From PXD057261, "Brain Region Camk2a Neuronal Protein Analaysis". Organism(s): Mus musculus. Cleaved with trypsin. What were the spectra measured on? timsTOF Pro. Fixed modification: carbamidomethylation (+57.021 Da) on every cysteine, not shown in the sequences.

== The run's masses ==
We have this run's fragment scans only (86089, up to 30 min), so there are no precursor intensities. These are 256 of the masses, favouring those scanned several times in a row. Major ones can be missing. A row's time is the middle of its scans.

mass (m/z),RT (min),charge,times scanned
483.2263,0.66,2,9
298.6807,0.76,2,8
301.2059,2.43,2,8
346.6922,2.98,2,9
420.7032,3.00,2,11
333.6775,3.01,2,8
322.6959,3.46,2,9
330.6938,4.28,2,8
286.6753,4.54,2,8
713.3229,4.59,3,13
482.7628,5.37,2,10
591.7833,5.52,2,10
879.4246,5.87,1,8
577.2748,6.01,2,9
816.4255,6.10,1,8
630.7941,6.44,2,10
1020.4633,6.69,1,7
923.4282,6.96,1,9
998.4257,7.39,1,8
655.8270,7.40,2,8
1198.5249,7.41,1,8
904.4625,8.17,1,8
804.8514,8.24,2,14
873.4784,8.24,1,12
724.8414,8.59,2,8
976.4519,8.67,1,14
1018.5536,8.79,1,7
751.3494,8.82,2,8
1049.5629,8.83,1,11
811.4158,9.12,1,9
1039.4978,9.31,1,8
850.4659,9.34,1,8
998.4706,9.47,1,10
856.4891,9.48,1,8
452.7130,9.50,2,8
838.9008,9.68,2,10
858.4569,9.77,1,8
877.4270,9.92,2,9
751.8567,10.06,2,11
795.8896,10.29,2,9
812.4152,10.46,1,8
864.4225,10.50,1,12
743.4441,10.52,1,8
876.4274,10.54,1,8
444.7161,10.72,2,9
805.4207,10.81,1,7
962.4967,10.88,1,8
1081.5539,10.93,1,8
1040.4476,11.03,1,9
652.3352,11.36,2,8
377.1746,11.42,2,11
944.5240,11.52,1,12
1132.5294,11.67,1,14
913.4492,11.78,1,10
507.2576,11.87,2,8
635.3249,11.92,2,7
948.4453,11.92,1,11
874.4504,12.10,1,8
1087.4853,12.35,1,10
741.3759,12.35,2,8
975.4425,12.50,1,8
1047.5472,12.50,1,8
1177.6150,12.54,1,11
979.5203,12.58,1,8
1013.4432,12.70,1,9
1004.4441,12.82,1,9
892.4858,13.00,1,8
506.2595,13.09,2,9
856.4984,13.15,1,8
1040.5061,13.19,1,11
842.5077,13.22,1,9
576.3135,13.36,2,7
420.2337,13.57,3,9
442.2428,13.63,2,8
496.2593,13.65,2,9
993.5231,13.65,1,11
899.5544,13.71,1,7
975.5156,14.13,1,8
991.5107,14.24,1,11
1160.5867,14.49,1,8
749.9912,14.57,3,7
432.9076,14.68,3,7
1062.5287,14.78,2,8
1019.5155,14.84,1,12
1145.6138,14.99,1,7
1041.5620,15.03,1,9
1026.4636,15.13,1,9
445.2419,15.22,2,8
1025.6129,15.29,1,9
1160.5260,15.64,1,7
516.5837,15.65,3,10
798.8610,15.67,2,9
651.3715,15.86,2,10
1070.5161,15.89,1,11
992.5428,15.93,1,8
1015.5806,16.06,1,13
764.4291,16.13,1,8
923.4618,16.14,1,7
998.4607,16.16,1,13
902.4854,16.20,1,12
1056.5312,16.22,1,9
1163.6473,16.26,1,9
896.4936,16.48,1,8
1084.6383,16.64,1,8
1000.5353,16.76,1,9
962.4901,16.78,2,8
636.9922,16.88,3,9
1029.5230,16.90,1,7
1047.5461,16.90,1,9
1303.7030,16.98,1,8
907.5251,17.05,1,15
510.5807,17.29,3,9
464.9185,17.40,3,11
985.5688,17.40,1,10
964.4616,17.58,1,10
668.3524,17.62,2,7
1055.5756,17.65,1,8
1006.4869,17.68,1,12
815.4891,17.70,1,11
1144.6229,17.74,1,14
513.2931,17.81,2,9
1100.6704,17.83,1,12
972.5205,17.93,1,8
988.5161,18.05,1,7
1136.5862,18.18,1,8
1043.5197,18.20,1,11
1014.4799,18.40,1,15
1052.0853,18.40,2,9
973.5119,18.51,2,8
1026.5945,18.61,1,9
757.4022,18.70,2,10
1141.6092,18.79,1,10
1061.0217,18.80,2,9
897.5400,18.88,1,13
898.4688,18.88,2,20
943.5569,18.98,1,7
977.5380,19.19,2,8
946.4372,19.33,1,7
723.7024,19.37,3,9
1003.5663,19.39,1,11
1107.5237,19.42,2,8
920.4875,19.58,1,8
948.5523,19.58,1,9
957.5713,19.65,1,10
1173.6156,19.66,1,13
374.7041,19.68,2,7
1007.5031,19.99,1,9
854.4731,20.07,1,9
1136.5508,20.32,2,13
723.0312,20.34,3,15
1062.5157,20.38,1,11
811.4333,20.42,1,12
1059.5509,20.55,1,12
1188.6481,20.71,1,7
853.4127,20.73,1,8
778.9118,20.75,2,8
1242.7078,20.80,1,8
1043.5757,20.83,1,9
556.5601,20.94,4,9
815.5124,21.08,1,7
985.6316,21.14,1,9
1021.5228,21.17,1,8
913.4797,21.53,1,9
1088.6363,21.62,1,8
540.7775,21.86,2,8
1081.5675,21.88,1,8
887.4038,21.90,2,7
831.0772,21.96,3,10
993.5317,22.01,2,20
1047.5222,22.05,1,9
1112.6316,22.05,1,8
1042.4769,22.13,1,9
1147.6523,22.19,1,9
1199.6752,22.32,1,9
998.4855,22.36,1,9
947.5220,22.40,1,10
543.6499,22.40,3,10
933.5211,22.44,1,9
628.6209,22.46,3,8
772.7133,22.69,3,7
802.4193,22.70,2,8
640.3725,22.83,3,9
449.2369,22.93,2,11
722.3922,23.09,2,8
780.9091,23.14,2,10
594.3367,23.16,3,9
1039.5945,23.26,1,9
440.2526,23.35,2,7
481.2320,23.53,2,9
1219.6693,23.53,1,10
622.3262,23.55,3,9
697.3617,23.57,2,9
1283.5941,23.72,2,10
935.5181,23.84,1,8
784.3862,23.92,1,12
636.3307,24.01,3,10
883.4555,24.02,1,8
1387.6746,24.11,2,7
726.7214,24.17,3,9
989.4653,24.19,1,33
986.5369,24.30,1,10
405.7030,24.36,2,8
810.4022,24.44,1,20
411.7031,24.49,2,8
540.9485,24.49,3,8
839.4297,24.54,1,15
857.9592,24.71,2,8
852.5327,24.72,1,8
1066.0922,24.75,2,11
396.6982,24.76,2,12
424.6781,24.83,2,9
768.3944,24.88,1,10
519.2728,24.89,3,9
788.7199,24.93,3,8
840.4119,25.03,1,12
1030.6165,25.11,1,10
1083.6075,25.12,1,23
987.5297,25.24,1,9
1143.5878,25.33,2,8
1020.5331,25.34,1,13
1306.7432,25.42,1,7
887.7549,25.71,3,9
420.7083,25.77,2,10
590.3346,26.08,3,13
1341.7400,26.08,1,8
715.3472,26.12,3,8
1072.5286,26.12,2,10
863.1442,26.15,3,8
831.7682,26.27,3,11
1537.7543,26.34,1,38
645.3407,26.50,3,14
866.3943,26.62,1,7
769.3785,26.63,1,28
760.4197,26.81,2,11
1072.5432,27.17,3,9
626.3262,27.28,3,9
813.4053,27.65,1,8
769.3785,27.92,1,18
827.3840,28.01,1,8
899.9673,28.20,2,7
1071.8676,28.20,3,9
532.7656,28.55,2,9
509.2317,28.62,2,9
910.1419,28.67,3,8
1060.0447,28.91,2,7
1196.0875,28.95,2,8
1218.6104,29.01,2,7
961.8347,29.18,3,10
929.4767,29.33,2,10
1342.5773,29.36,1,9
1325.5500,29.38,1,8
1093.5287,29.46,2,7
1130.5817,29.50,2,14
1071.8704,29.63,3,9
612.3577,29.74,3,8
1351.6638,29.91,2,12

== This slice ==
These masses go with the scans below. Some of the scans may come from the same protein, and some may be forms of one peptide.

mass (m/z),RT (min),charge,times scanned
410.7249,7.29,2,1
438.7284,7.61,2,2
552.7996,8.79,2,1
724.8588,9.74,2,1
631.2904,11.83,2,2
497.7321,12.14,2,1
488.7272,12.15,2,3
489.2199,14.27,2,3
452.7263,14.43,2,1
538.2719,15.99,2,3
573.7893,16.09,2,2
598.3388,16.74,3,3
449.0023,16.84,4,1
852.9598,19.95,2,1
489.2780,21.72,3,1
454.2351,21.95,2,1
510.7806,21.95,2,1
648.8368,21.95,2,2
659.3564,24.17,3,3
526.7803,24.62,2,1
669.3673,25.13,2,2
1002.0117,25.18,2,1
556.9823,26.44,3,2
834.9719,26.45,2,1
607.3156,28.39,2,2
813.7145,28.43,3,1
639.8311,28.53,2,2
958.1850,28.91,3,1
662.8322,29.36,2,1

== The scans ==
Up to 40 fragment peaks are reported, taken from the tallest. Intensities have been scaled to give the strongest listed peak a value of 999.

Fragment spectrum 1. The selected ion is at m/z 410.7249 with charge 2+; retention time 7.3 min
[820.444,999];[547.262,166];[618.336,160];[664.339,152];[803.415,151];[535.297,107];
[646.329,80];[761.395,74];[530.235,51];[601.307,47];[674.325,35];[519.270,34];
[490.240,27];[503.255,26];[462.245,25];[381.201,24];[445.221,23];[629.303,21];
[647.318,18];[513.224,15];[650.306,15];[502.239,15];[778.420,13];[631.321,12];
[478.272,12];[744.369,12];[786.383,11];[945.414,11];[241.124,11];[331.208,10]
First choice: REGFGVR [0.99]
Source protein: Tumor protein p63-regulated gene 1-like protein (Tprg1l, Q9DBS2)
Ions assigned: 820.444 [precursor], 547.262 [b5], 618.336 [a6], 664.339 [y6], 535.297 [y5], 646.329 [b6], 530.235 [b5-NH3], 519.270 [a5], 490.240 [b4], 462.245 [a4], 629.303 [b6-NH3], 647.318 [y6-NH3], 478.272 [y4], 331.208 [y3]

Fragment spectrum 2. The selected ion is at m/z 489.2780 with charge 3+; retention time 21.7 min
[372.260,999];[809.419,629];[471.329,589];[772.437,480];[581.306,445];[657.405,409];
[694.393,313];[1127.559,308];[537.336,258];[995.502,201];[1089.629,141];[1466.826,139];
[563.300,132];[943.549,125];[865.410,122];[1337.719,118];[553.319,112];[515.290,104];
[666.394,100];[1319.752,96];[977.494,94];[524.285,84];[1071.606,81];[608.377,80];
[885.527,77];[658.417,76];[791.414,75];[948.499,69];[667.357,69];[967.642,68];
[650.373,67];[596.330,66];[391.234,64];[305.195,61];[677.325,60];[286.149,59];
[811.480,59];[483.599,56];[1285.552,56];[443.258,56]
First choice: KFTFGLDWVPKK [0.99]
Source protein: Ubiquitin carboxyl-terminal hydrolase 5 (Usp5, P56399)
Ions assigned: 372.260 [y3], 809.419 [b7], 471.329 [y4], 772.437 [y6], 581.306 [b5], 657.405 [y5], 694.393 [b6], 995.502 [b8], 1089.629 [y9], 563.300 [b5-H2O], 1337.719 [y11], 666.394 [a6], 977.494 [b8-H2O], 524.285 [b4], 1071.606 [y9-H2O], 885.527 [y7], 791.414 [b7-H2O], 483.599 [precursor-NH3+++], 443.258 [y7++]

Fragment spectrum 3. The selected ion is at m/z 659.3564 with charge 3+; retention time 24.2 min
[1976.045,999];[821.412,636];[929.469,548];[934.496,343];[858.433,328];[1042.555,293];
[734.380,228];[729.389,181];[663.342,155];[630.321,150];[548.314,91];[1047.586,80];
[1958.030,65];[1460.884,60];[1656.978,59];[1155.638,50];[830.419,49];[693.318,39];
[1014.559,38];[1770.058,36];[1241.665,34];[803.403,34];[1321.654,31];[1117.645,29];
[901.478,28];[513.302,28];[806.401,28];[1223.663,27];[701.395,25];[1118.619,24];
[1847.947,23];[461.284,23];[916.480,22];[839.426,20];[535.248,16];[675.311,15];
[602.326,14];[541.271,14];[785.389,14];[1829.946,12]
First choice: DRVTSAVEALLSADSASRK [0.99]
Source protein: Ubiquitin carboxyl-terminal hydrolase 5 (Usp5, P56399)
Ions assigned: 1976.045 [precursor], 821.412 [y8], 929.469 [b9], 934.496 [y9], 858.433 [b8], 1042.555 [b10], 734.380 [y7], 729.389 [b7], 663.342 [y6], 630.321 [b6], 548.314 [y5], 1047.586 [y10], 1155.638 [b11], 1014.559 [a10], 803.403 [y8-H2O], 901.478 [a9], 701.395 [a7], 1118.619 [y11], 461.284 [y4], 916.480 [y9-H2O], 602.326 [a6], 541.271 [b5-H2O], 785.389 [b16-NH3++], 1829.946 [b18]

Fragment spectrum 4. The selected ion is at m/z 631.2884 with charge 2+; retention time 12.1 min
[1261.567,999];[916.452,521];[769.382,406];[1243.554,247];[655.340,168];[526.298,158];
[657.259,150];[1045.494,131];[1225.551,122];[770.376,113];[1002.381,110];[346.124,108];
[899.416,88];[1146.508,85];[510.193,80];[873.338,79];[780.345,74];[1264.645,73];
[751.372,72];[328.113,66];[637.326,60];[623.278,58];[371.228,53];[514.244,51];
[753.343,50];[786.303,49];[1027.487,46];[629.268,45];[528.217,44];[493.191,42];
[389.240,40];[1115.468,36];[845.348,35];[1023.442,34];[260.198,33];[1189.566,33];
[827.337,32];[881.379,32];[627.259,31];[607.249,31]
First choice: (+27.99)-STEFNEHELK [0.85]
Source protein: Visinin-like protein 1 (Vsnl1, P62761)
Ions assigned: 1261.567 [precursor], 916.452 [y7], 769.382 [y6], 655.340 [y5], 526.298 [y4], 1045.494 [y8], 1002.381 [b8], 346.124 [b3], 899.416 [y7-NH3], 510.193 [internal NEHE], 873.338 [b7], 751.372 [y6-H2O], 328.113 [b3-H2O], 637.326 [y5-H2O], 371.228 [y3-H2O], 514.244 [y8-H2O++], 1027.487 [y8-H2O], 528.217 [internal FNEH], 493.191 [b4], 389.240 [y3], 1115.468 [b9], 845.348 [a7], 260.198 [y2]

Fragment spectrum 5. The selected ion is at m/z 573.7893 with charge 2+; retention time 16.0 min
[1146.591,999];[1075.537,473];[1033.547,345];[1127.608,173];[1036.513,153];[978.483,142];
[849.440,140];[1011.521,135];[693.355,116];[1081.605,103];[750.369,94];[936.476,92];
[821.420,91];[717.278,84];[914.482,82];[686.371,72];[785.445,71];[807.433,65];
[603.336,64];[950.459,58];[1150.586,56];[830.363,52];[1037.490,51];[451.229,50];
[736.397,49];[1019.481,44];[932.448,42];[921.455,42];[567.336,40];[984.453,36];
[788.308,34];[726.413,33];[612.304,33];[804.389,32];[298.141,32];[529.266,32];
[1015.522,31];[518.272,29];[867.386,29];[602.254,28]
First choice: APEVM(+15.99)EDLVK [0.99]
Source protein: Visinin-like protein 1 (Vsnl1, P62761)
Ions assigned: 1075.537 [y9], 978.483 [y8], 849.440 [y7], 750.369 [y6], 717.278 [internal PEVM(+15.99)ED], 914.482 [y8-CH4SO], 686.371 [y6-CH4SO], 785.445 [y7-CH4SO], 603.336 [y5], 788.308 [b7], 298.141 [b3], 529.266 [y9-H2O++], 602.254 [internal PEVM(+15.99)E]

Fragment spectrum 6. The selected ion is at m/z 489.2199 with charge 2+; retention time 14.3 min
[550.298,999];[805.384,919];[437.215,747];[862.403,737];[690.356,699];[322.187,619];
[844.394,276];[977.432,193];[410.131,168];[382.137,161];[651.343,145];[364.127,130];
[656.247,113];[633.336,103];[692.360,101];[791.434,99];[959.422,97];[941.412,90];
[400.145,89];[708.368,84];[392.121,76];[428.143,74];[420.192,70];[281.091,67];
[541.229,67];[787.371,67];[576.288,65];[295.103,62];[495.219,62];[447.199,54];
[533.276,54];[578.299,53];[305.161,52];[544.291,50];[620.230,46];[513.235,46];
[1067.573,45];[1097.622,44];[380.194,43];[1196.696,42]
First choice: N(-17.03)GDGTIDFR [0.75]
Source protein: Visinin-like protein 1 (Vsnl1, P62761) (or a close relative), if the peptide is right
Ions assigned: 550.298 [y4], 805.384 [y7-H2O], 437.215 [y3], 862.403 [y8-H2O], 690.356 [y6-H2O], 322.187 [y2], 977.432 [precursor], 410.131 [b5-H2O], 651.343 [y5], 656.247 [b7], 633.336 [y5-H2O], 400.145 [a5], 708.368 [y6], 428.143 [b5], 420.192 [y3-NH3], 541.229 [b6], 533.276 [y4-NH3], 305.161 [y2-NH3]

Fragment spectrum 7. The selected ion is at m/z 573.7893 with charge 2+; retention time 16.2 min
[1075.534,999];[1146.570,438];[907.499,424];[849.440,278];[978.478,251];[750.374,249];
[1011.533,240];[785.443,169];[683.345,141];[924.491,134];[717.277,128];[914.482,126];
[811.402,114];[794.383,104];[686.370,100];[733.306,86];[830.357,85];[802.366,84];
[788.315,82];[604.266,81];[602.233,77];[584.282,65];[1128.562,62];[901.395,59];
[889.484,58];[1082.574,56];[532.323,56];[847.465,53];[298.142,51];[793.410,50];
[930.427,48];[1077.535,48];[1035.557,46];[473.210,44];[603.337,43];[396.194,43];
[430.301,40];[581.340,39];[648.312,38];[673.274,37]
Same precursor as scan 5 and at about the same time. Shared peaks include scan 5's b3, b7, y5, y6, y7, y8 and y9.
First choice: APEVM(+15.99)EDLVK [0.99]
Source protein: Visinin-like protein 1 (Vsnl1, P62761)
Ions assigned: 1075.534 [y9], 1146.570 [precursor], 849.440 [y7], 978.478 [y8], 750.374 [y6], 1011.533 [y9-CH4SO], 785.443 [y7-CH4SO], 717.277 [internal PEVM(+15.99)ED], 914.482 [y8-CH4SO], 686.370 [y6-CH4SO], 788.315 [b7], 901.395 [b8], 298.142 [b3], 473.210 [internal PEVM(+15.99)], 603.337 [y5], 673.274 [b6]

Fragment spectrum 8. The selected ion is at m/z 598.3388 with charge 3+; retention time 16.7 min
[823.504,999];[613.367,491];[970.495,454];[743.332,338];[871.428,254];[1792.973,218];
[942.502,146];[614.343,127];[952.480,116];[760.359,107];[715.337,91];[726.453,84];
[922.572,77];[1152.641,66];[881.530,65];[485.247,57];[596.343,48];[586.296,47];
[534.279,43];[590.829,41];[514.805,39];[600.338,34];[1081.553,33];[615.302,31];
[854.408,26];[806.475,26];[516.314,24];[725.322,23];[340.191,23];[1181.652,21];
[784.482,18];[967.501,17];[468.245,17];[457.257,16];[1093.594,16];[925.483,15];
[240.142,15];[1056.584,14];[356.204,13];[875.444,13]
First choice: RQAEEEKVPLPELVR [0.99]
Source protein: Ubiquitin carboxyl-terminal hydrolase 5 (Usp5, P56399)
Ions assigned: 823.504 [y7], 613.367 [y5], 970.495 [b8], 743.332 [b6], 871.428 [b7], 942.502 [a8], 952.480 [b8-H2O], 715.337 [a6], 726.453 [y6], 922.572 [y8], 485.247 [b4], 596.343 [y5-NH3], 534.279 [b9++], 854.408 [b7-NH3], 806.475 [y7-NH3], 516.314 [y4], 725.322 [b6-H2O], 356.204 [b3]

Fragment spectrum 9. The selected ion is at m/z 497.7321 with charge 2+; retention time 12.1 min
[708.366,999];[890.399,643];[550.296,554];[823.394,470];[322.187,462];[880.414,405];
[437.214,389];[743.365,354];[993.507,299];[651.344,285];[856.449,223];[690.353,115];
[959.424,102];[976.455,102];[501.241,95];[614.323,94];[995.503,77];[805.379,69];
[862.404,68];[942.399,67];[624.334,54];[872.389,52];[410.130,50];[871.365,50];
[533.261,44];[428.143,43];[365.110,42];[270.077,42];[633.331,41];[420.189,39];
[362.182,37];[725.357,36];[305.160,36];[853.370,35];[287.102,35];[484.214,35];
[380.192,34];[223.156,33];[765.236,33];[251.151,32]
First choice: NGDGTIDFR [0.99]
Source protein: Visinin-like protein 1 (Vsnl1, P62761) (or a close relative)
Ions assigned: 708.366 [y6], 550.296 [y4], 823.394 [y7], 322.187 [y2], 880.414 [y8], 437.214 [y3], 651.344 [y5], 690.353 [y6-H2O], 805.379 [y7-H2O], 862.404 [y8-H2O], 428.143 [b5-NH3], 633.331 [y5-H2O], 420.189 [y3-NH3], 305.160 [y2-NH3]

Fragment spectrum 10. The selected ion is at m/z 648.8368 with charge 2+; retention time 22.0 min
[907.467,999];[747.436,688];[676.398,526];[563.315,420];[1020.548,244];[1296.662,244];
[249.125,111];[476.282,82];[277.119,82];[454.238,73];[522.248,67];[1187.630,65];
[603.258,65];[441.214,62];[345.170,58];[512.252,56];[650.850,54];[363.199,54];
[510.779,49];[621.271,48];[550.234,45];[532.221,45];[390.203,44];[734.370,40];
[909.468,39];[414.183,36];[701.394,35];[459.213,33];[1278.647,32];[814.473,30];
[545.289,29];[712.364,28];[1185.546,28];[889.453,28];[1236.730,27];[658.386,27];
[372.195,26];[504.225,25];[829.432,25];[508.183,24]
First choice: EFICALSITSR [0.99]
Source protein: Visinin-like protein 1 (Vsnl1, P62761)
Ions assigned: 907.467 [y8], 747.436 [y7], 676.398 [y6], 563.315 [y5], 1020.548 [y9], 1296.662 [precursor], 249.125 [a2], 476.282 [y4], 277.119 [b2], 454.238 [y8++], 603.258 [b5-H2O], 363.199 [y3], 510.779 [y9++], 621.271 [b5], 550.234 [b4], 532.221 [b4-H2O], 390.203 [b3], 889.453 [y8-H2O], 658.386 [y6-H2O], 372.195 [b3-H2O]

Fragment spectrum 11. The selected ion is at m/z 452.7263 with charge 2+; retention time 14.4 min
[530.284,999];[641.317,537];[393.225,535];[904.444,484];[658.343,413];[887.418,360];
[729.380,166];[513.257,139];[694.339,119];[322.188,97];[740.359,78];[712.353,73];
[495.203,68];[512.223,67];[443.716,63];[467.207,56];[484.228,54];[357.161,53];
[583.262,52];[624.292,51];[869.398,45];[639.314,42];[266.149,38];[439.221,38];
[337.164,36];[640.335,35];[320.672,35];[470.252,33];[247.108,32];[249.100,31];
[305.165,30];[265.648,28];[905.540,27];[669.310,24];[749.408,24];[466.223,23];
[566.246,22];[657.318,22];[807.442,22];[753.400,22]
First choice: (+27.99)-FAQHAFR [0.80]
Source protein: Visinin-like protein 1 (Vsnl1, P62761) (or a close relative), if the peptide is right
Ions assigned: 530.284 [y4], 641.317 [y5-NH3], 393.225 [y3], 904.444 [precursor], 658.343 [y5], 729.380 [y6], 513.257 [y4-NH3], 322.188 [y2], 712.353 [y6-NH3], 495.203 [b4-NH3], 512.223 [b4], 443.716 [precursor-H2O++], 484.228 [a4], 583.262 [b5], 337.164 [internal AQH], 247.108 [b2], 305.165 [y2-NH3], 265.648 [y4++]

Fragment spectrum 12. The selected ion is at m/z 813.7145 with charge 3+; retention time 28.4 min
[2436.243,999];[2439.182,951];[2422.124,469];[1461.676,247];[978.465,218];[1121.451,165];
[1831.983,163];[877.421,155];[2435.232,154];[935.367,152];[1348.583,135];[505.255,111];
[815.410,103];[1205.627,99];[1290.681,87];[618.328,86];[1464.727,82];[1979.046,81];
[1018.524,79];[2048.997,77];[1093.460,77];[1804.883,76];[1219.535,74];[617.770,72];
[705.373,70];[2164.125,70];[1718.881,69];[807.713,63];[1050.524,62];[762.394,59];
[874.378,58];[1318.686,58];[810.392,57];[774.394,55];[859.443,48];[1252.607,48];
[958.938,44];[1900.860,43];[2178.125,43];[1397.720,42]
First choice: CDM(+15.99)RENLWLNLTDGSILCGR [0.99]
Source protein: Ubiquitin carboxyl-terminal hydrolase 5 (Usp5, P56399)
Ions assigned: 1461.676 [b11], 978.465 [y9], 1121.451 [b8], 877.421 [y8], 935.367 [b7], 1348.583 [b10], 505.255 [y4], 1093.460 [a8], 617.770 [b9++], 705.373 [y6], 807.713 [precursor-H2O+++], 762.394 [y7], 1318.686 [y12], 958.938 [b16-H2O++]

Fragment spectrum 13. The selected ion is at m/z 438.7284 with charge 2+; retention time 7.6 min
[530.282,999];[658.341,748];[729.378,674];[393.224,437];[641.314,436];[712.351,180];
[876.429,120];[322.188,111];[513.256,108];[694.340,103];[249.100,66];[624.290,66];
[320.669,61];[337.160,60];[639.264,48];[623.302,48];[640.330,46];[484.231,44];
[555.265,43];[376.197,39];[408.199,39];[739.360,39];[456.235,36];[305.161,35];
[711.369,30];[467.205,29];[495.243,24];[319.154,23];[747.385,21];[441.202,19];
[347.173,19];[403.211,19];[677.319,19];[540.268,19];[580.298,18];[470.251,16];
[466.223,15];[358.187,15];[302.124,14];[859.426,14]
First choice: FAQHAFR [0.99]
Source protein: Visinin-like protein 1 (Vsnl1, P62761) (or a close relative)
Ions assigned: 530.282 [y4], 658.341 [y5], 729.378 [y6], 393.224 [y3], 641.314 [y5-NH3], 712.351 [y6-NH3], 322.188 [y2], 513.256 [y4-NH3], 337.160 [internal AQH], 484.231 [b4], 555.265 [b5], 376.197 [y3-NH3], 408.199 [internal AQHA], 456.235 [a4], 305.161 [y2-NH3], 467.205 [b4-NH3], 347.173 [b3], 466.223 [b4-H2O]

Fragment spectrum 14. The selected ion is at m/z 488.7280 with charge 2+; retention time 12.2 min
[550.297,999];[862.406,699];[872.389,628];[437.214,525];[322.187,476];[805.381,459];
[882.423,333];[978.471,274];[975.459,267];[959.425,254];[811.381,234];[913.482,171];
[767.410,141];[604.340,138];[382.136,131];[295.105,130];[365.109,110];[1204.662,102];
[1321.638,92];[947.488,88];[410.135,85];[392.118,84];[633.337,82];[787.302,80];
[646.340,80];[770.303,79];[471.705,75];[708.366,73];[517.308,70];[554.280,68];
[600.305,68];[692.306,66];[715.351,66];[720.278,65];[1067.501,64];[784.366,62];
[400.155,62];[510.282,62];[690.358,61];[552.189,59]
Relative to scan 9, this peptide measures about 18.01 Da lighter. Shared peaks include scan 9's y2, y3, y4 and y6. Moved by the same mass: scan 9's y7 to 805.381, y8 to 862.406.
First choice: NGD(-18.01)GTIDFR [0.55]; alternatively NGDGT(-18.01)IDFR [0.35]
Source protein: Visinin-like protein 1 (Vsnl1, P62761) (or a close relative)
Ions assigned (top candidate): 550.297 [y4], 862.406 [y8], 437.214 [y3], 322.187 [y2], 805.381 [y7], 633.337 [y5-H2O], 708.366 [y6], 690.358 [y6-H2O]

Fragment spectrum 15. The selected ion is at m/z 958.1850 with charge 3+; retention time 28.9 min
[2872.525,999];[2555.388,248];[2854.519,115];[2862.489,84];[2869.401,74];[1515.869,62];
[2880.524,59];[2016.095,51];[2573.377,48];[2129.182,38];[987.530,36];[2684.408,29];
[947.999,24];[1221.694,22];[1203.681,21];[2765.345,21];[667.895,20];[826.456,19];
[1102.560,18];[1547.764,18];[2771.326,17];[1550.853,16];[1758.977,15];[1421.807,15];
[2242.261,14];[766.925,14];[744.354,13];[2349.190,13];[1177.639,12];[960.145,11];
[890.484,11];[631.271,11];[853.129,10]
First choice: IGEW(+15.99)ELIQESGVPLKPLFGPGYTGIR [0.40]
Source protein: Ubiquitin carboxyl-terminal hydrolase 5 (Usp5, P56399), if the peptide is right
Ions assigned: 2872.525 [precursor], 2555.388 [y23-H2O], 1515.869 [y14], 2016.095 [y19], 2573.377 [y23], 2129.182 [y20], 2684.408 [y24-H2O], 1758.977 [y17], 2242.261 [y21], 744.354 [b6], 1177.639 [y11], 631.271 [b5]

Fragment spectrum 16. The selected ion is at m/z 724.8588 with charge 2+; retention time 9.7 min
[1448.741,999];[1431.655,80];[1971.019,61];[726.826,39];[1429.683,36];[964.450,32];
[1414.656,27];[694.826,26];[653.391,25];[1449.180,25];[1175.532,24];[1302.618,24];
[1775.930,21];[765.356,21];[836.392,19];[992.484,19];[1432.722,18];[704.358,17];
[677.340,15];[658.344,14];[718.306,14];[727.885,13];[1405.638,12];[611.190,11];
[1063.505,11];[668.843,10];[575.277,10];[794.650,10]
First choice: KQEVQAW(+3.99)DGEVR [0.40]
Source protein: Ubiquitin carboxyl-terminal hydrolase 5 (Usp5, P56399), if the peptide is right
Ions assigned: 964.450 [y8], 1175.532 [b10], 1302.618 [y11-H2O], 765.356 [y6], 836.392 [y7], 1063.505 [y9], 575.277 [y5]

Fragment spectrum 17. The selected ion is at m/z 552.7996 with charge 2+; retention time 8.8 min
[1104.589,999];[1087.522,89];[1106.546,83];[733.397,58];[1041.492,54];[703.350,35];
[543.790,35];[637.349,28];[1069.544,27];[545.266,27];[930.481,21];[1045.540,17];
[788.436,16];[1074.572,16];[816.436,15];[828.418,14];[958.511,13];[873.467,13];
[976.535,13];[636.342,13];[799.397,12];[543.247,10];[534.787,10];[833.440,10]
First choice: QSRPSFINR [0.90]
Source protein: Tumor protein p63-regulated gene 1-like protein (Tprg1l, Q9DBS2)
Ions assigned: 1104.589 [precursor], 733.397 [y6], 703.350 [b6], 543.790 [precursor-H2O++], 930.481 [b8], 788.436 [a7], 816.436 [b7], 958.511 [y8-H2O], 976.535 [y8], 636.342 [y5], 799.397 [b7-NH3]

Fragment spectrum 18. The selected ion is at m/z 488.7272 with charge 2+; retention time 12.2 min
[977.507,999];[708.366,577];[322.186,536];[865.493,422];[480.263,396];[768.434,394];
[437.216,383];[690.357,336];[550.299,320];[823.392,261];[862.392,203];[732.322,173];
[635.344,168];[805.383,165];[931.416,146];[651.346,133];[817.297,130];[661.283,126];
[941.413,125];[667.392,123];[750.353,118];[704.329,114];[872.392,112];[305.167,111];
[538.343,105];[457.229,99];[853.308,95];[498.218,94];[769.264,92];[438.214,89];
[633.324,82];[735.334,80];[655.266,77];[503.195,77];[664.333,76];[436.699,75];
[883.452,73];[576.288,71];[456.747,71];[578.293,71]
Relative to scan 9, this peptide measures about 18.01 Da lighter. Recurring here: scan 9's y2, y3, y4, y5 and y6. Moved by the same mass: scan 9's y7 to 805.383, y8 to 862.392.
First choice: NGD(-18.01)GTIDFR [0.85]
Source protein: Visinin-like protein 1 (Vsnl1, P62761) (or a close relative)
Ions assigned: 708.366 [y6], 322.186 [y2], 437.216 [y3], 690.357 [y6-H2O], 550.299 [y4], 862.392 [y8], 805.383 [y7], 651.346 [y5], 655.266 [b7]

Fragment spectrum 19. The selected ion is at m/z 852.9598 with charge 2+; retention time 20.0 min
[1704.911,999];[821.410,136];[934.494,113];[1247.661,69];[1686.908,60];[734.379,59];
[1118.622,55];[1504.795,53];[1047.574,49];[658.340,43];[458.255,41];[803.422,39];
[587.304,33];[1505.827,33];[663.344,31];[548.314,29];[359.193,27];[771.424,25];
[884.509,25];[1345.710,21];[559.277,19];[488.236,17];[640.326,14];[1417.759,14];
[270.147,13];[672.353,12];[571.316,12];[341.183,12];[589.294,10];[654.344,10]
Compared with scan 3, the neutral mass is about 271.14 Da lighter. Shared peaks include that scan's y5, y6, y7, y8, y9, y10 and y11. Moved by the same mass: scan 3's b7 to 458.255 (b5 here), b8 to 587.304 (b6 here), b9 to 658.340 (b7 here), b10 to 771.424 (b8 here), b11 to 884.509 (b9 here).
First choice: VTSAVEALLSADSASRK [0.99]
Source protein: Ubiquitin carboxyl-terminal hydrolase 5 (Usp5, P56399)
Ions assigned: 1704.911 [precursor], 821.410 [y8], 934.494 [y9], 1247.661 [y12], 734.379 [y7], 1118.622 [y11], 1504.795 [y15], 1047.574 [y10], 658.340 [b7], 458.255 [b5], 803.422 [y16++], 587.304 [b6], 663.344 [y6], 548.314 [y5], 359.193 [b4], 771.424 [b8], 884.509 [b9], 640.326 [b7-H2O], 1417.759 [y14], 270.147 [b3-H2O], 341.183 [b4-H2O]

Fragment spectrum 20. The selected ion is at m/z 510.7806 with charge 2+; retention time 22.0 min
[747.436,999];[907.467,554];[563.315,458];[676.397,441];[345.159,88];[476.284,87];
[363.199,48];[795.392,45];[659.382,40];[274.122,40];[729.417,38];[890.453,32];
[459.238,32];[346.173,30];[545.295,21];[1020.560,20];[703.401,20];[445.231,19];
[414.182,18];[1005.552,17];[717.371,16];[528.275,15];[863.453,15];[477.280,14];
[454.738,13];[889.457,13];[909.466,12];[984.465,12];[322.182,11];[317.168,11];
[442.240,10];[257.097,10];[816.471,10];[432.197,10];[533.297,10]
Against scan 10, the neutral mass is about 276.11 Da lighter. Recurring here: that scan's y3, y4, y5, y6, y7 and y8. Moved by the same mass: scan 10's b4 to 274.122 (b2 here), b5 to 345.159 (b3 here).
First choice: ICALSITSR [0.99]
Source protein: Visinin-like protein 1 (Vsnl1, P62761)
Ions assigned: 747.436 [y7], 907.467 [y8], 563.315 [y5], 676.397 [y6], 345.159 [b3], 476.284 [y4], 363.199 [y3], 274.122 [b2], 346.173 [y3-NH3], 445.231 [y8-H2O++], 889.457 [y8-H2O], 317.168 [a3]

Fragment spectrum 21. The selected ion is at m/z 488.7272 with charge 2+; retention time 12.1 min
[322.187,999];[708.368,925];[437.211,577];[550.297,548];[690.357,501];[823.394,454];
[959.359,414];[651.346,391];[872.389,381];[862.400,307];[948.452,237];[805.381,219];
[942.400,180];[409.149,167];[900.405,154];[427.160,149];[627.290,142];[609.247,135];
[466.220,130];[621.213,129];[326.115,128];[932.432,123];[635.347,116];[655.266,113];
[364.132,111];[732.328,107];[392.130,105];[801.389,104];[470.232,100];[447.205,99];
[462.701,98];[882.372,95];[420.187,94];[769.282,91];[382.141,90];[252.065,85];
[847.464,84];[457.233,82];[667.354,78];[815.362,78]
Same precursor as scan 18 and at about the same time. The peaks in common include that scan's b7, y2, y3, y4, y5, y6, y7 and y8.
First choice: NGD(-18.01)GTIDFR [0.80]
Source protein: Visinin-like protein 1 (Vsnl1, P62761) (or a close relative), if the peptide is right
Ions assigned: 322.187 [y2], 708.368 [y6], 437.211 [y3], 550.297 [y4], 690.357 [y6-H2O], 651.346 [y5], 862.400 [y8], 805.381 [y7], 409.149 [b5-H2O], 427.160 [b5], 655.266 [b7], 420.187 [y3-NH3], 252.065 [b3-NH3]

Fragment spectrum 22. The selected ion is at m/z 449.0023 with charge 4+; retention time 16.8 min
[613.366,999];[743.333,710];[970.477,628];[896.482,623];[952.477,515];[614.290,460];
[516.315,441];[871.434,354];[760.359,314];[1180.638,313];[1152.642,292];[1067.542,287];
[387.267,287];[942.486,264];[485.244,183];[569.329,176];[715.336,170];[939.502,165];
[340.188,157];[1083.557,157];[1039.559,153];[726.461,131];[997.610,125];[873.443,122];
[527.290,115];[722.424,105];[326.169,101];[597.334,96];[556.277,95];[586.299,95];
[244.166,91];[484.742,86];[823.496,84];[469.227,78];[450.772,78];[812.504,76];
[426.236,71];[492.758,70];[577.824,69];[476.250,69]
The same neutral mass as scan 8, in a different charge state and at about the same time. Recurring here: scan 8's b4, b6, b7, b8, y4, y5, y6 and y7.
First choice: RQAEEEKVPLPELVR [0.99]
Source protein: Ubiquitin carboxyl-terminal hydrolase 5 (Usp5, P56399)
Ions assigned: 613.366 [y5], 743.333 [b6], 970.477 [b8], 952.477 [b8-H2O], 614.290 [b5], 516.315 [y4], 871.434 [b7], 1180.638 [b10], 1152.642 [a10], 1067.542 [b9], 387.267 [y3], 485.244 [b4], 715.336 [a6], 340.188 [internal LPE], 1039.559 [a9], 726.461 [y6], 823.496 [y7]

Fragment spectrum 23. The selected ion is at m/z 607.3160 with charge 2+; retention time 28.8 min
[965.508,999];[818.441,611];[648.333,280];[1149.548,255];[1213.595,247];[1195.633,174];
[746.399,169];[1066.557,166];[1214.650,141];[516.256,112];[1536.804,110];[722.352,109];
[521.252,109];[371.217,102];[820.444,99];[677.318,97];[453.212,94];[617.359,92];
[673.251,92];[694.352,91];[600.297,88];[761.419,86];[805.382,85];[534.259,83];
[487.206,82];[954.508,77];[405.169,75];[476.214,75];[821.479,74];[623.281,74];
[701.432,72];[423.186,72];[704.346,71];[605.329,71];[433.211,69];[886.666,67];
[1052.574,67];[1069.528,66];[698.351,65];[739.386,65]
First choice: FTFGLDW(+3.99)VPK [0.85]
Source protein: Ubiquitin carboxyl-terminal hydrolase 5 (Usp5, P56399)
Ions assigned: 965.508 [y8], 818.441 [y7], 648.333 [y5], 1066.557 [y9], 453.212 [b4], 761.419 [y6], 476.214 [internal GLDW(+3.99)], 433.211 [internal FGLD]

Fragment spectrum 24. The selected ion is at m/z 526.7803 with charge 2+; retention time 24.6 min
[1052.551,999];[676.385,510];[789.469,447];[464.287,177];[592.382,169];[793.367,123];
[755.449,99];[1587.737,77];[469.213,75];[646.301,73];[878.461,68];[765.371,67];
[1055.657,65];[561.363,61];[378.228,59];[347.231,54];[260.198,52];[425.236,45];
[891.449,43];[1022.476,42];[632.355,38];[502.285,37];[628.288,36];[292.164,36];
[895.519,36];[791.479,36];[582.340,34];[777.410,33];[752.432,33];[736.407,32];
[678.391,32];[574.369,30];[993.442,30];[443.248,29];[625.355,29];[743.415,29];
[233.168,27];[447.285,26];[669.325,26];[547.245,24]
First choice: (-17.03)-QWYKGFLK [0.50]; alternatively (-17.03)-QWYKGFIK [0.50]
Source protein: Visinin-like protein 1 (Vsnl1, P62761) (or a close relative)
Ions assigned (top candidate): 464.287 [y4], 592.382 [y5], 793.367 [b6], 755.449 [y6], 646.301 [b5], 765.371 [a6], 378.228 [y6++], 260.198 [y2], 628.288 [b5-H2O]

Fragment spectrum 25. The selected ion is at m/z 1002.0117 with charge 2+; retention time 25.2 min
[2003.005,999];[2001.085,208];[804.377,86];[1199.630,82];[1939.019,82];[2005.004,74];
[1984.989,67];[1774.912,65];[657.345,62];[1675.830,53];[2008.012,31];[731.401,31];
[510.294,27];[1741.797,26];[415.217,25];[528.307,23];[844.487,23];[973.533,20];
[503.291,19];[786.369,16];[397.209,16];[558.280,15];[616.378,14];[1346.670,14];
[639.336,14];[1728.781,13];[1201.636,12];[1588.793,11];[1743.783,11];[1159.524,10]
First choice: LDVSIEM(+15.99)PEELDISQLR [0.99]
Source protein: Ubiquitin carboxyl-terminal hydrolase 5 (Usp5, P56399)
Ions assigned: 2003.005 [precursor], 804.377 [b7], 1199.630 [y10], 1774.912 [y15], 657.345 [b6], 1675.830 [y14], 731.401 [y6], 510.294 [b5-H2O], 415.217 [b4], 528.307 [b5], 844.487 [y7], 973.533 [y8], 503.291 [y4], 786.369 [b7-H2O], 397.209 [b4-H2O], 616.378 [y5], 1346.670 [y11], 639.336 [b6-H2O], 1588.793 [y13], 1159.524 [b10]

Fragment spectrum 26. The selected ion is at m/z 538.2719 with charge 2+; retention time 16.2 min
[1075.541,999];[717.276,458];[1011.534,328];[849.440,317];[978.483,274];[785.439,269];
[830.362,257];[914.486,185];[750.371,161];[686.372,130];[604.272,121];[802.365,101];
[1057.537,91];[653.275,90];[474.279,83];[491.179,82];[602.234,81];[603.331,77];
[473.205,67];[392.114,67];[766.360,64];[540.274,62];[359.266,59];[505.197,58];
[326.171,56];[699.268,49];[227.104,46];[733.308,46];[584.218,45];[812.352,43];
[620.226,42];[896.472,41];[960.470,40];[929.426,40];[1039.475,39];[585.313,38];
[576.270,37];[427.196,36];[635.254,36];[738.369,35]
Against scan 5, this peptide measures about 71.03 Da lighter. Shared peaks include that scan's y5, y6, y7 and y8. Shifted by that mass: scan 5's b3 to 227.104 (b2 here), b7 to 717.276 (b6 here).
First choice: PEVM(+15.99)EDLVK [0.99]
Source protein: Visinin-like protein 1 (Vsnl1, P62761)
Ions assigned: 1075.541 [precursor], 717.276 [b6], 849.440 [y7], 978.483 [y8], 785.439 [y7-CH4SO], 830.362 [b7], 914.486 [y8-CH4SO], 750.371 [y6], 686.372 [y6-CH4SO], 802.365 [a7], 653.275 [b6-CH4SO], 491.179 [internal VM(+15.99)ED], 603.331 [y5], 473.205 [b4], 392.114 [internal M(+15.99)ED], 766.360 [b7-CH4SO], 359.266 [y3], 505.197 [internal EVM(+15.99)E], 326.171 [b3], 699.268 [b6-H2O], 227.104 [b2], 812.352 [b7-H2O], 960.470 [y8-H2O], 929.426 [b8]

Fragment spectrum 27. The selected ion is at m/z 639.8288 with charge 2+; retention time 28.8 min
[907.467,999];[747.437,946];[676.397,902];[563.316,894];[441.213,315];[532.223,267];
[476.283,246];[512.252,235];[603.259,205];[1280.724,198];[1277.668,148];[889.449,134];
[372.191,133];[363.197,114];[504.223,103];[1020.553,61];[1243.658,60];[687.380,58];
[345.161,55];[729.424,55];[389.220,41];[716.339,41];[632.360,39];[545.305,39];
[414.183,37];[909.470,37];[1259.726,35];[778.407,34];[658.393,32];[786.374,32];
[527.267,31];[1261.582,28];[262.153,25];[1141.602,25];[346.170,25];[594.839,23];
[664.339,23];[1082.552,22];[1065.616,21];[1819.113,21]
Compared with scan 10, this peptide measures about 18.02 Da lighter. The peaks in common include that scan's y3, y4, y5, y6, y7, y8 and y9. Moved by the same mass: scan 10's b3 to 372.191, b4 to 532.223, b5 to 603.259.
First choice: (-18.01)-EFICALSITSR [0.75]
Source protein: Visinin-like protein 1 (Vsnl1, P62761), if the peptide is right
Ions assigned: 907.467 [y8], 747.437 [y7], 676.397 [y6], 563.316 [y5], 532.223 [b4], 476.283 [y4], 603.259 [b5], 889.449 [y8-H2O], 372.191 [b3], 363.197 [y3], 1020.553 [y9], 345.161 [internal ICA], 729.424 [y7-H2O], 716.339 [b6], 545.305 [y5-H2O], 658.393 [y6-H2O], 262.153 [y2], 346.170 [y3-NH3]

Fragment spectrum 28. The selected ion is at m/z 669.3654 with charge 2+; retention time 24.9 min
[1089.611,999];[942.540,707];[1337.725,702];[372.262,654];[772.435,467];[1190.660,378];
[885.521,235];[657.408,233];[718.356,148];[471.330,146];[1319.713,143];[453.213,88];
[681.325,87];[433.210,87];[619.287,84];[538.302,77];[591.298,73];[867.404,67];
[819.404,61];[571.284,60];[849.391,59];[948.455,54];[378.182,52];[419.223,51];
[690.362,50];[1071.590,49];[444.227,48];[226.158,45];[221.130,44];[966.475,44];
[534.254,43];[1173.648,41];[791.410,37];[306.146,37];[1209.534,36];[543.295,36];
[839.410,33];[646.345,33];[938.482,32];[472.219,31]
Compared with scan 2, this peptide measures about 128.10 Da lighter. The peaks in common include that scan's y3, y4, y5, y6, y7 and y9. Shifted by that mass: scan 2's b5 to 453.213 (b4 here), b7 to 681.325 (b6 here), b8 to 867.404 (b7 here).
First choice: FTFGLDWVPKK [0.99]
Source protein: Ubiquitin carboxyl-terminal hydrolase 5 (Usp5, P56399)
Ions assigned: 1089.611 [y9], 942.540 [y8], 1337.725 [precursor], 372.262 [y3], 772.435 [y6], 1190.660 [y10], 885.521 [y7], 657.408 [y5], 471.330 [y4], 453.213 [b4], 681.325 [b6], 433.210 [internal FGLD], 867.404 [b7], 849.391 [b7-H2O], 948.455 [b8-H2O], 378.182 [b3-H2O], 1071.590 [y9-H2O], 221.130 [a2], 966.475 [b8], 306.146 [internal TFG], 839.410 [a7], 938.482 [a8], 472.219 [internal GLDW]

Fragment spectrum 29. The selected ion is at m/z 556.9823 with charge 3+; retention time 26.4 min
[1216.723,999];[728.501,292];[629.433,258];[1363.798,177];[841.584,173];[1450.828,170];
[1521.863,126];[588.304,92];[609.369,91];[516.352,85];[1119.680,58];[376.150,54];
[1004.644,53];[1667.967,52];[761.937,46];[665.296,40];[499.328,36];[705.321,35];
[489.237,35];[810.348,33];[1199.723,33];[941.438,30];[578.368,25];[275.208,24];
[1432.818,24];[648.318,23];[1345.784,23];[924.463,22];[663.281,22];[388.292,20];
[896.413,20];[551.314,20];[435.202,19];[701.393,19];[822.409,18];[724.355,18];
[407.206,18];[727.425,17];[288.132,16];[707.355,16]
First choice: FASFPDYLVIQIKK [0.99]
Source protein: Ubiquitin carboxyl-terminal hydrolase 5 (Usp5, P56399)
Ions assigned: 1216.723 [y10], 728.501 [y6], 629.433 [y5], 1363.798 [y11], 841.584 [y7], 1450.828 [y12], 1521.863 [y13], 588.304 [internal PDYLV], 516.352 [y4], 1119.680 [y9], 376.150 [internal PDY], 1004.644 [y8], 665.296 [b6], 499.328 [y4-NH3], 489.237 [internal PDYL], 810.348 [b7-H2O], 941.438 [b8], 275.208 [y2], 1432.818 [y12-H2O], 1345.784 [y11-H2O], 388.292 [y3], 551.314 [precursor-NH3+++], 435.202 [b4-H2O], 288.132 [b3-H2O]

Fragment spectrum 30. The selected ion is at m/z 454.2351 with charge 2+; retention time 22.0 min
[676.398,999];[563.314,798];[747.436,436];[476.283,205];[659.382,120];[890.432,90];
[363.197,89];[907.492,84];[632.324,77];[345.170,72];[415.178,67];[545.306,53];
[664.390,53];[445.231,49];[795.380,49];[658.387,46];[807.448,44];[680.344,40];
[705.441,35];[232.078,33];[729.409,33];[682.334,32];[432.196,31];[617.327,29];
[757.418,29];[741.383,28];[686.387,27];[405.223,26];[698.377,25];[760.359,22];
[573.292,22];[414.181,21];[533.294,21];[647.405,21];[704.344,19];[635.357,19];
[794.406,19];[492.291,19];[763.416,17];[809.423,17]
Against scan 20, the neutral mass is about 113.09 Da lighter. Recurring here: scan 20's y3, y4, y5, y6 and y7.
First choice: CALSITSR [0.99]
Source protein: Visinin-like protein 1 (Vsnl1, P62761)
Ions assigned: 676.398 [y6], 563.314 [y5], 747.436 [y7], 476.283 [y4], 363.197 [y3], 545.306 [y5-H2O], 445.231 [precursor-H2O++], 658.387 [y6-H2O], 232.078 [b2], 432.196 [b4], 414.181 [b4-H2O]

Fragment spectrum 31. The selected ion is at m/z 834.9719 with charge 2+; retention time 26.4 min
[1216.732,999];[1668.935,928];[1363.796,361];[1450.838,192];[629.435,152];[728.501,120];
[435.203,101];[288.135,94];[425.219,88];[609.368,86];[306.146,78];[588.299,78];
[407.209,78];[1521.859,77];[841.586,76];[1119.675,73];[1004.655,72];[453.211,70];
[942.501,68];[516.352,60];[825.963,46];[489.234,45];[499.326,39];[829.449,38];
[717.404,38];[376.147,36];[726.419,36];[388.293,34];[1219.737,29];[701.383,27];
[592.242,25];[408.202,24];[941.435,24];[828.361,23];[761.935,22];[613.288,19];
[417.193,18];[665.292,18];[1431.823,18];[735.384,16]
Same neutral mass as scan 29, in a different charge state and at about the same time. Shared peaks include scan 29's y6, y7, y8, y9, y10, y11, y12 and y13.
First choice: FASFPDYLVIQIKK [0.99]
Source protein: Ubiquitin carboxyl-terminal hydrolase 5 (Usp5, P56399)
Ions assigned: 1216.732 [y10], 1668.935 [precursor], 1363.796 [y11], 1450.838 [y12], 629.435 [y5], 728.501 [y6], 435.203 [b4-H2O], 288.135 [b3-H2O], 425.219 [a4], 306.146 [b3], 588.299 [internal PDYLV], 1521.859 [y13], 841.586 [y7], 1119.675 [y9], 1004.655 [y8], 453.211 [b4], 516.352 [y4], 825.963 [precursor-H2O++], 489.234 [internal PDYL], 499.326 [y4-NH3], 717.404 [y12-NH3++], 376.147 [internal PDY], 388.293 [y3], 701.383 [internal PDYLVI], 941.435 [b8], 828.361 [b7], 665.292 [b6]

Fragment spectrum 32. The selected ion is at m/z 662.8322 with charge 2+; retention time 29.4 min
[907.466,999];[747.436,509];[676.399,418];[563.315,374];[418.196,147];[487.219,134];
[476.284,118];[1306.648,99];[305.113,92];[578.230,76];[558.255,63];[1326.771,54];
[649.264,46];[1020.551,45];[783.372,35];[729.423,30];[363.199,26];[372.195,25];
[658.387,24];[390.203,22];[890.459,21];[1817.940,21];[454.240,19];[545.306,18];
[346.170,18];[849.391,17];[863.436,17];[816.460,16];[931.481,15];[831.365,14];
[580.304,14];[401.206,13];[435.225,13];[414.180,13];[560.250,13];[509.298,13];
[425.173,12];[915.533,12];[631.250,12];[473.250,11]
Against scan 10, the neutral mass is about 27.99 Da heavier. Recurring here: scan 10's y3, y4, y5, y6, y7, y8, y8++ and y9. Shifted by that mass: scan 10's b2 to 305.113, b3 to 418.196, b4 to 578.230, b5 to 649.264.
First choice: (+27.99)-EFICALSITSR [0.90]
Source protein: Visinin-like protein 1 (Vsnl1, P62761)
Ions assigned: 907.466 [y8], 747.436 [y7], 676.399 [y6], 563.315 [y5], 418.196 [b3], 476.284 [y4], 305.113 [b2], 578.230 [b4], 649.264 [b5], 1020.551 [y9], 729.423 [y7-H2O], 363.199 [y3], 658.387 [y6-H2O], 390.203 [a3], 454.240 [y8++], 545.306 [y5-H2O], 346.170 [y3-NH3], 831.365 [b7-H2O], 631.250 [b5-H2O]

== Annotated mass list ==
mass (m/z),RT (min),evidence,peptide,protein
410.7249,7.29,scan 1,REGFGVR,Tprg1l
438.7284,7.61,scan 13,FAQHAFR,Vsnl1 (or a close relative)
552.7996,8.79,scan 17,QSRPSFINR,Tprg1l
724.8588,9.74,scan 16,KQEVQAW(+3.99)DGEVR (only a guess),"Usp5, if the peptide is right"
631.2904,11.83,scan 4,(+27.99)-STEFNEHELK,Vsnl1
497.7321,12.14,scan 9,NGDGTIDFR,Vsnl1 (or a close relative)
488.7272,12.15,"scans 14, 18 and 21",NGD(-18.01)GTIDFR,Vsnl1 (or a close relative)
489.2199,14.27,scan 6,N(-17.03)GDGTIDFR (uncertain),"Vsnl1 (or a close relative), if the peptide is right"
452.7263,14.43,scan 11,(+27.99)-FAQHAFR (uncertain),"Vsnl1 (or a close relative), if the peptide is right"
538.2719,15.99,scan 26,PEVM(+15.99)EDLVK,Vsnl1
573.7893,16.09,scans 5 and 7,APEVM(+15.99)EDLVK,Vsnl1
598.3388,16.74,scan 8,RQAEEEKVPLPELVR,Usp5
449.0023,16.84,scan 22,RQAEEEKVPLPELVR,Usp5
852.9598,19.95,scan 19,VTSAVEALLSADSASRK,Usp5
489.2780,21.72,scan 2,KFTFGLDWVPKK,Usp5
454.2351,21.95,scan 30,CALSITSR,Vsnl1
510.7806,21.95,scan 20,ICALSITSR,Vsnl1
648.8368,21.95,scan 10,EFICALSITSR,Vsnl1
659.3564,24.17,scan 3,DRVTSAVEALLSADSASRK,Usp5
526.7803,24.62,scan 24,(-17.03)-QWYKGFLK (I or L uncertain),Vsnl1 (or a close relative)
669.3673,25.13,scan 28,FTFGLDWVPKK,Usp5
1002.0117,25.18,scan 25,LDVSIEM(+15.99)PEELDISQLR,Usp5
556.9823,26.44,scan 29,FASFPDYLVIQIKK,Usp5
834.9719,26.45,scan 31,FASFPDYLVIQIKK,Usp5
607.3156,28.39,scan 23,FTFGLDW(+3.99)VPK,Usp5
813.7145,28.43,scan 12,CDM(+15.99)RENLWLNLTDGSILCGR,Usp5
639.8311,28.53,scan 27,(-18.01)-EFICALSITSR (uncertain),"Vsnl1, if the peptide is right"
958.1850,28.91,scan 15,IGEW(+15.99)ELIQESGVPLKPLFGPGYTGIR (only a guess),"Usp5, if the peptide is right"
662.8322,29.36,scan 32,(+27.99)-EFICALSITSR,Vsnl1

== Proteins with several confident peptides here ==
- Scans 1 and 17: 2 peptides of Tumor protein p63-regulated gene 1-like protein (Tprg1l, Q9DBS2). These scans cover residues 152-158 and 164-172 of its 266 residues.
- Scans 2, 3, 8, 12, 19, 22, 23, 25, 28, 29 and 31: 9 peptides of Ubiquitin carboxyl-terminal hydrolase 5 (Usp5, P56399). These scans cover residues 145-163, 202-221, 510-524 and 562-603 of its 858 residues. Scans 15 and 16 may belong here too.
- Scans 4, 5, 7, 9, 10, 13, 14, 18, 20, 24, 26, 30 and 32: 9 peptides of Visinin-like protein 1 (Vsnl1, P62761). These scans cover residues 9-36, 64-70 and 75-94 of its 191 residues. 3 of the peptides could also come from a close relative. Scans 6, 11, 21 and 27 may belong here too.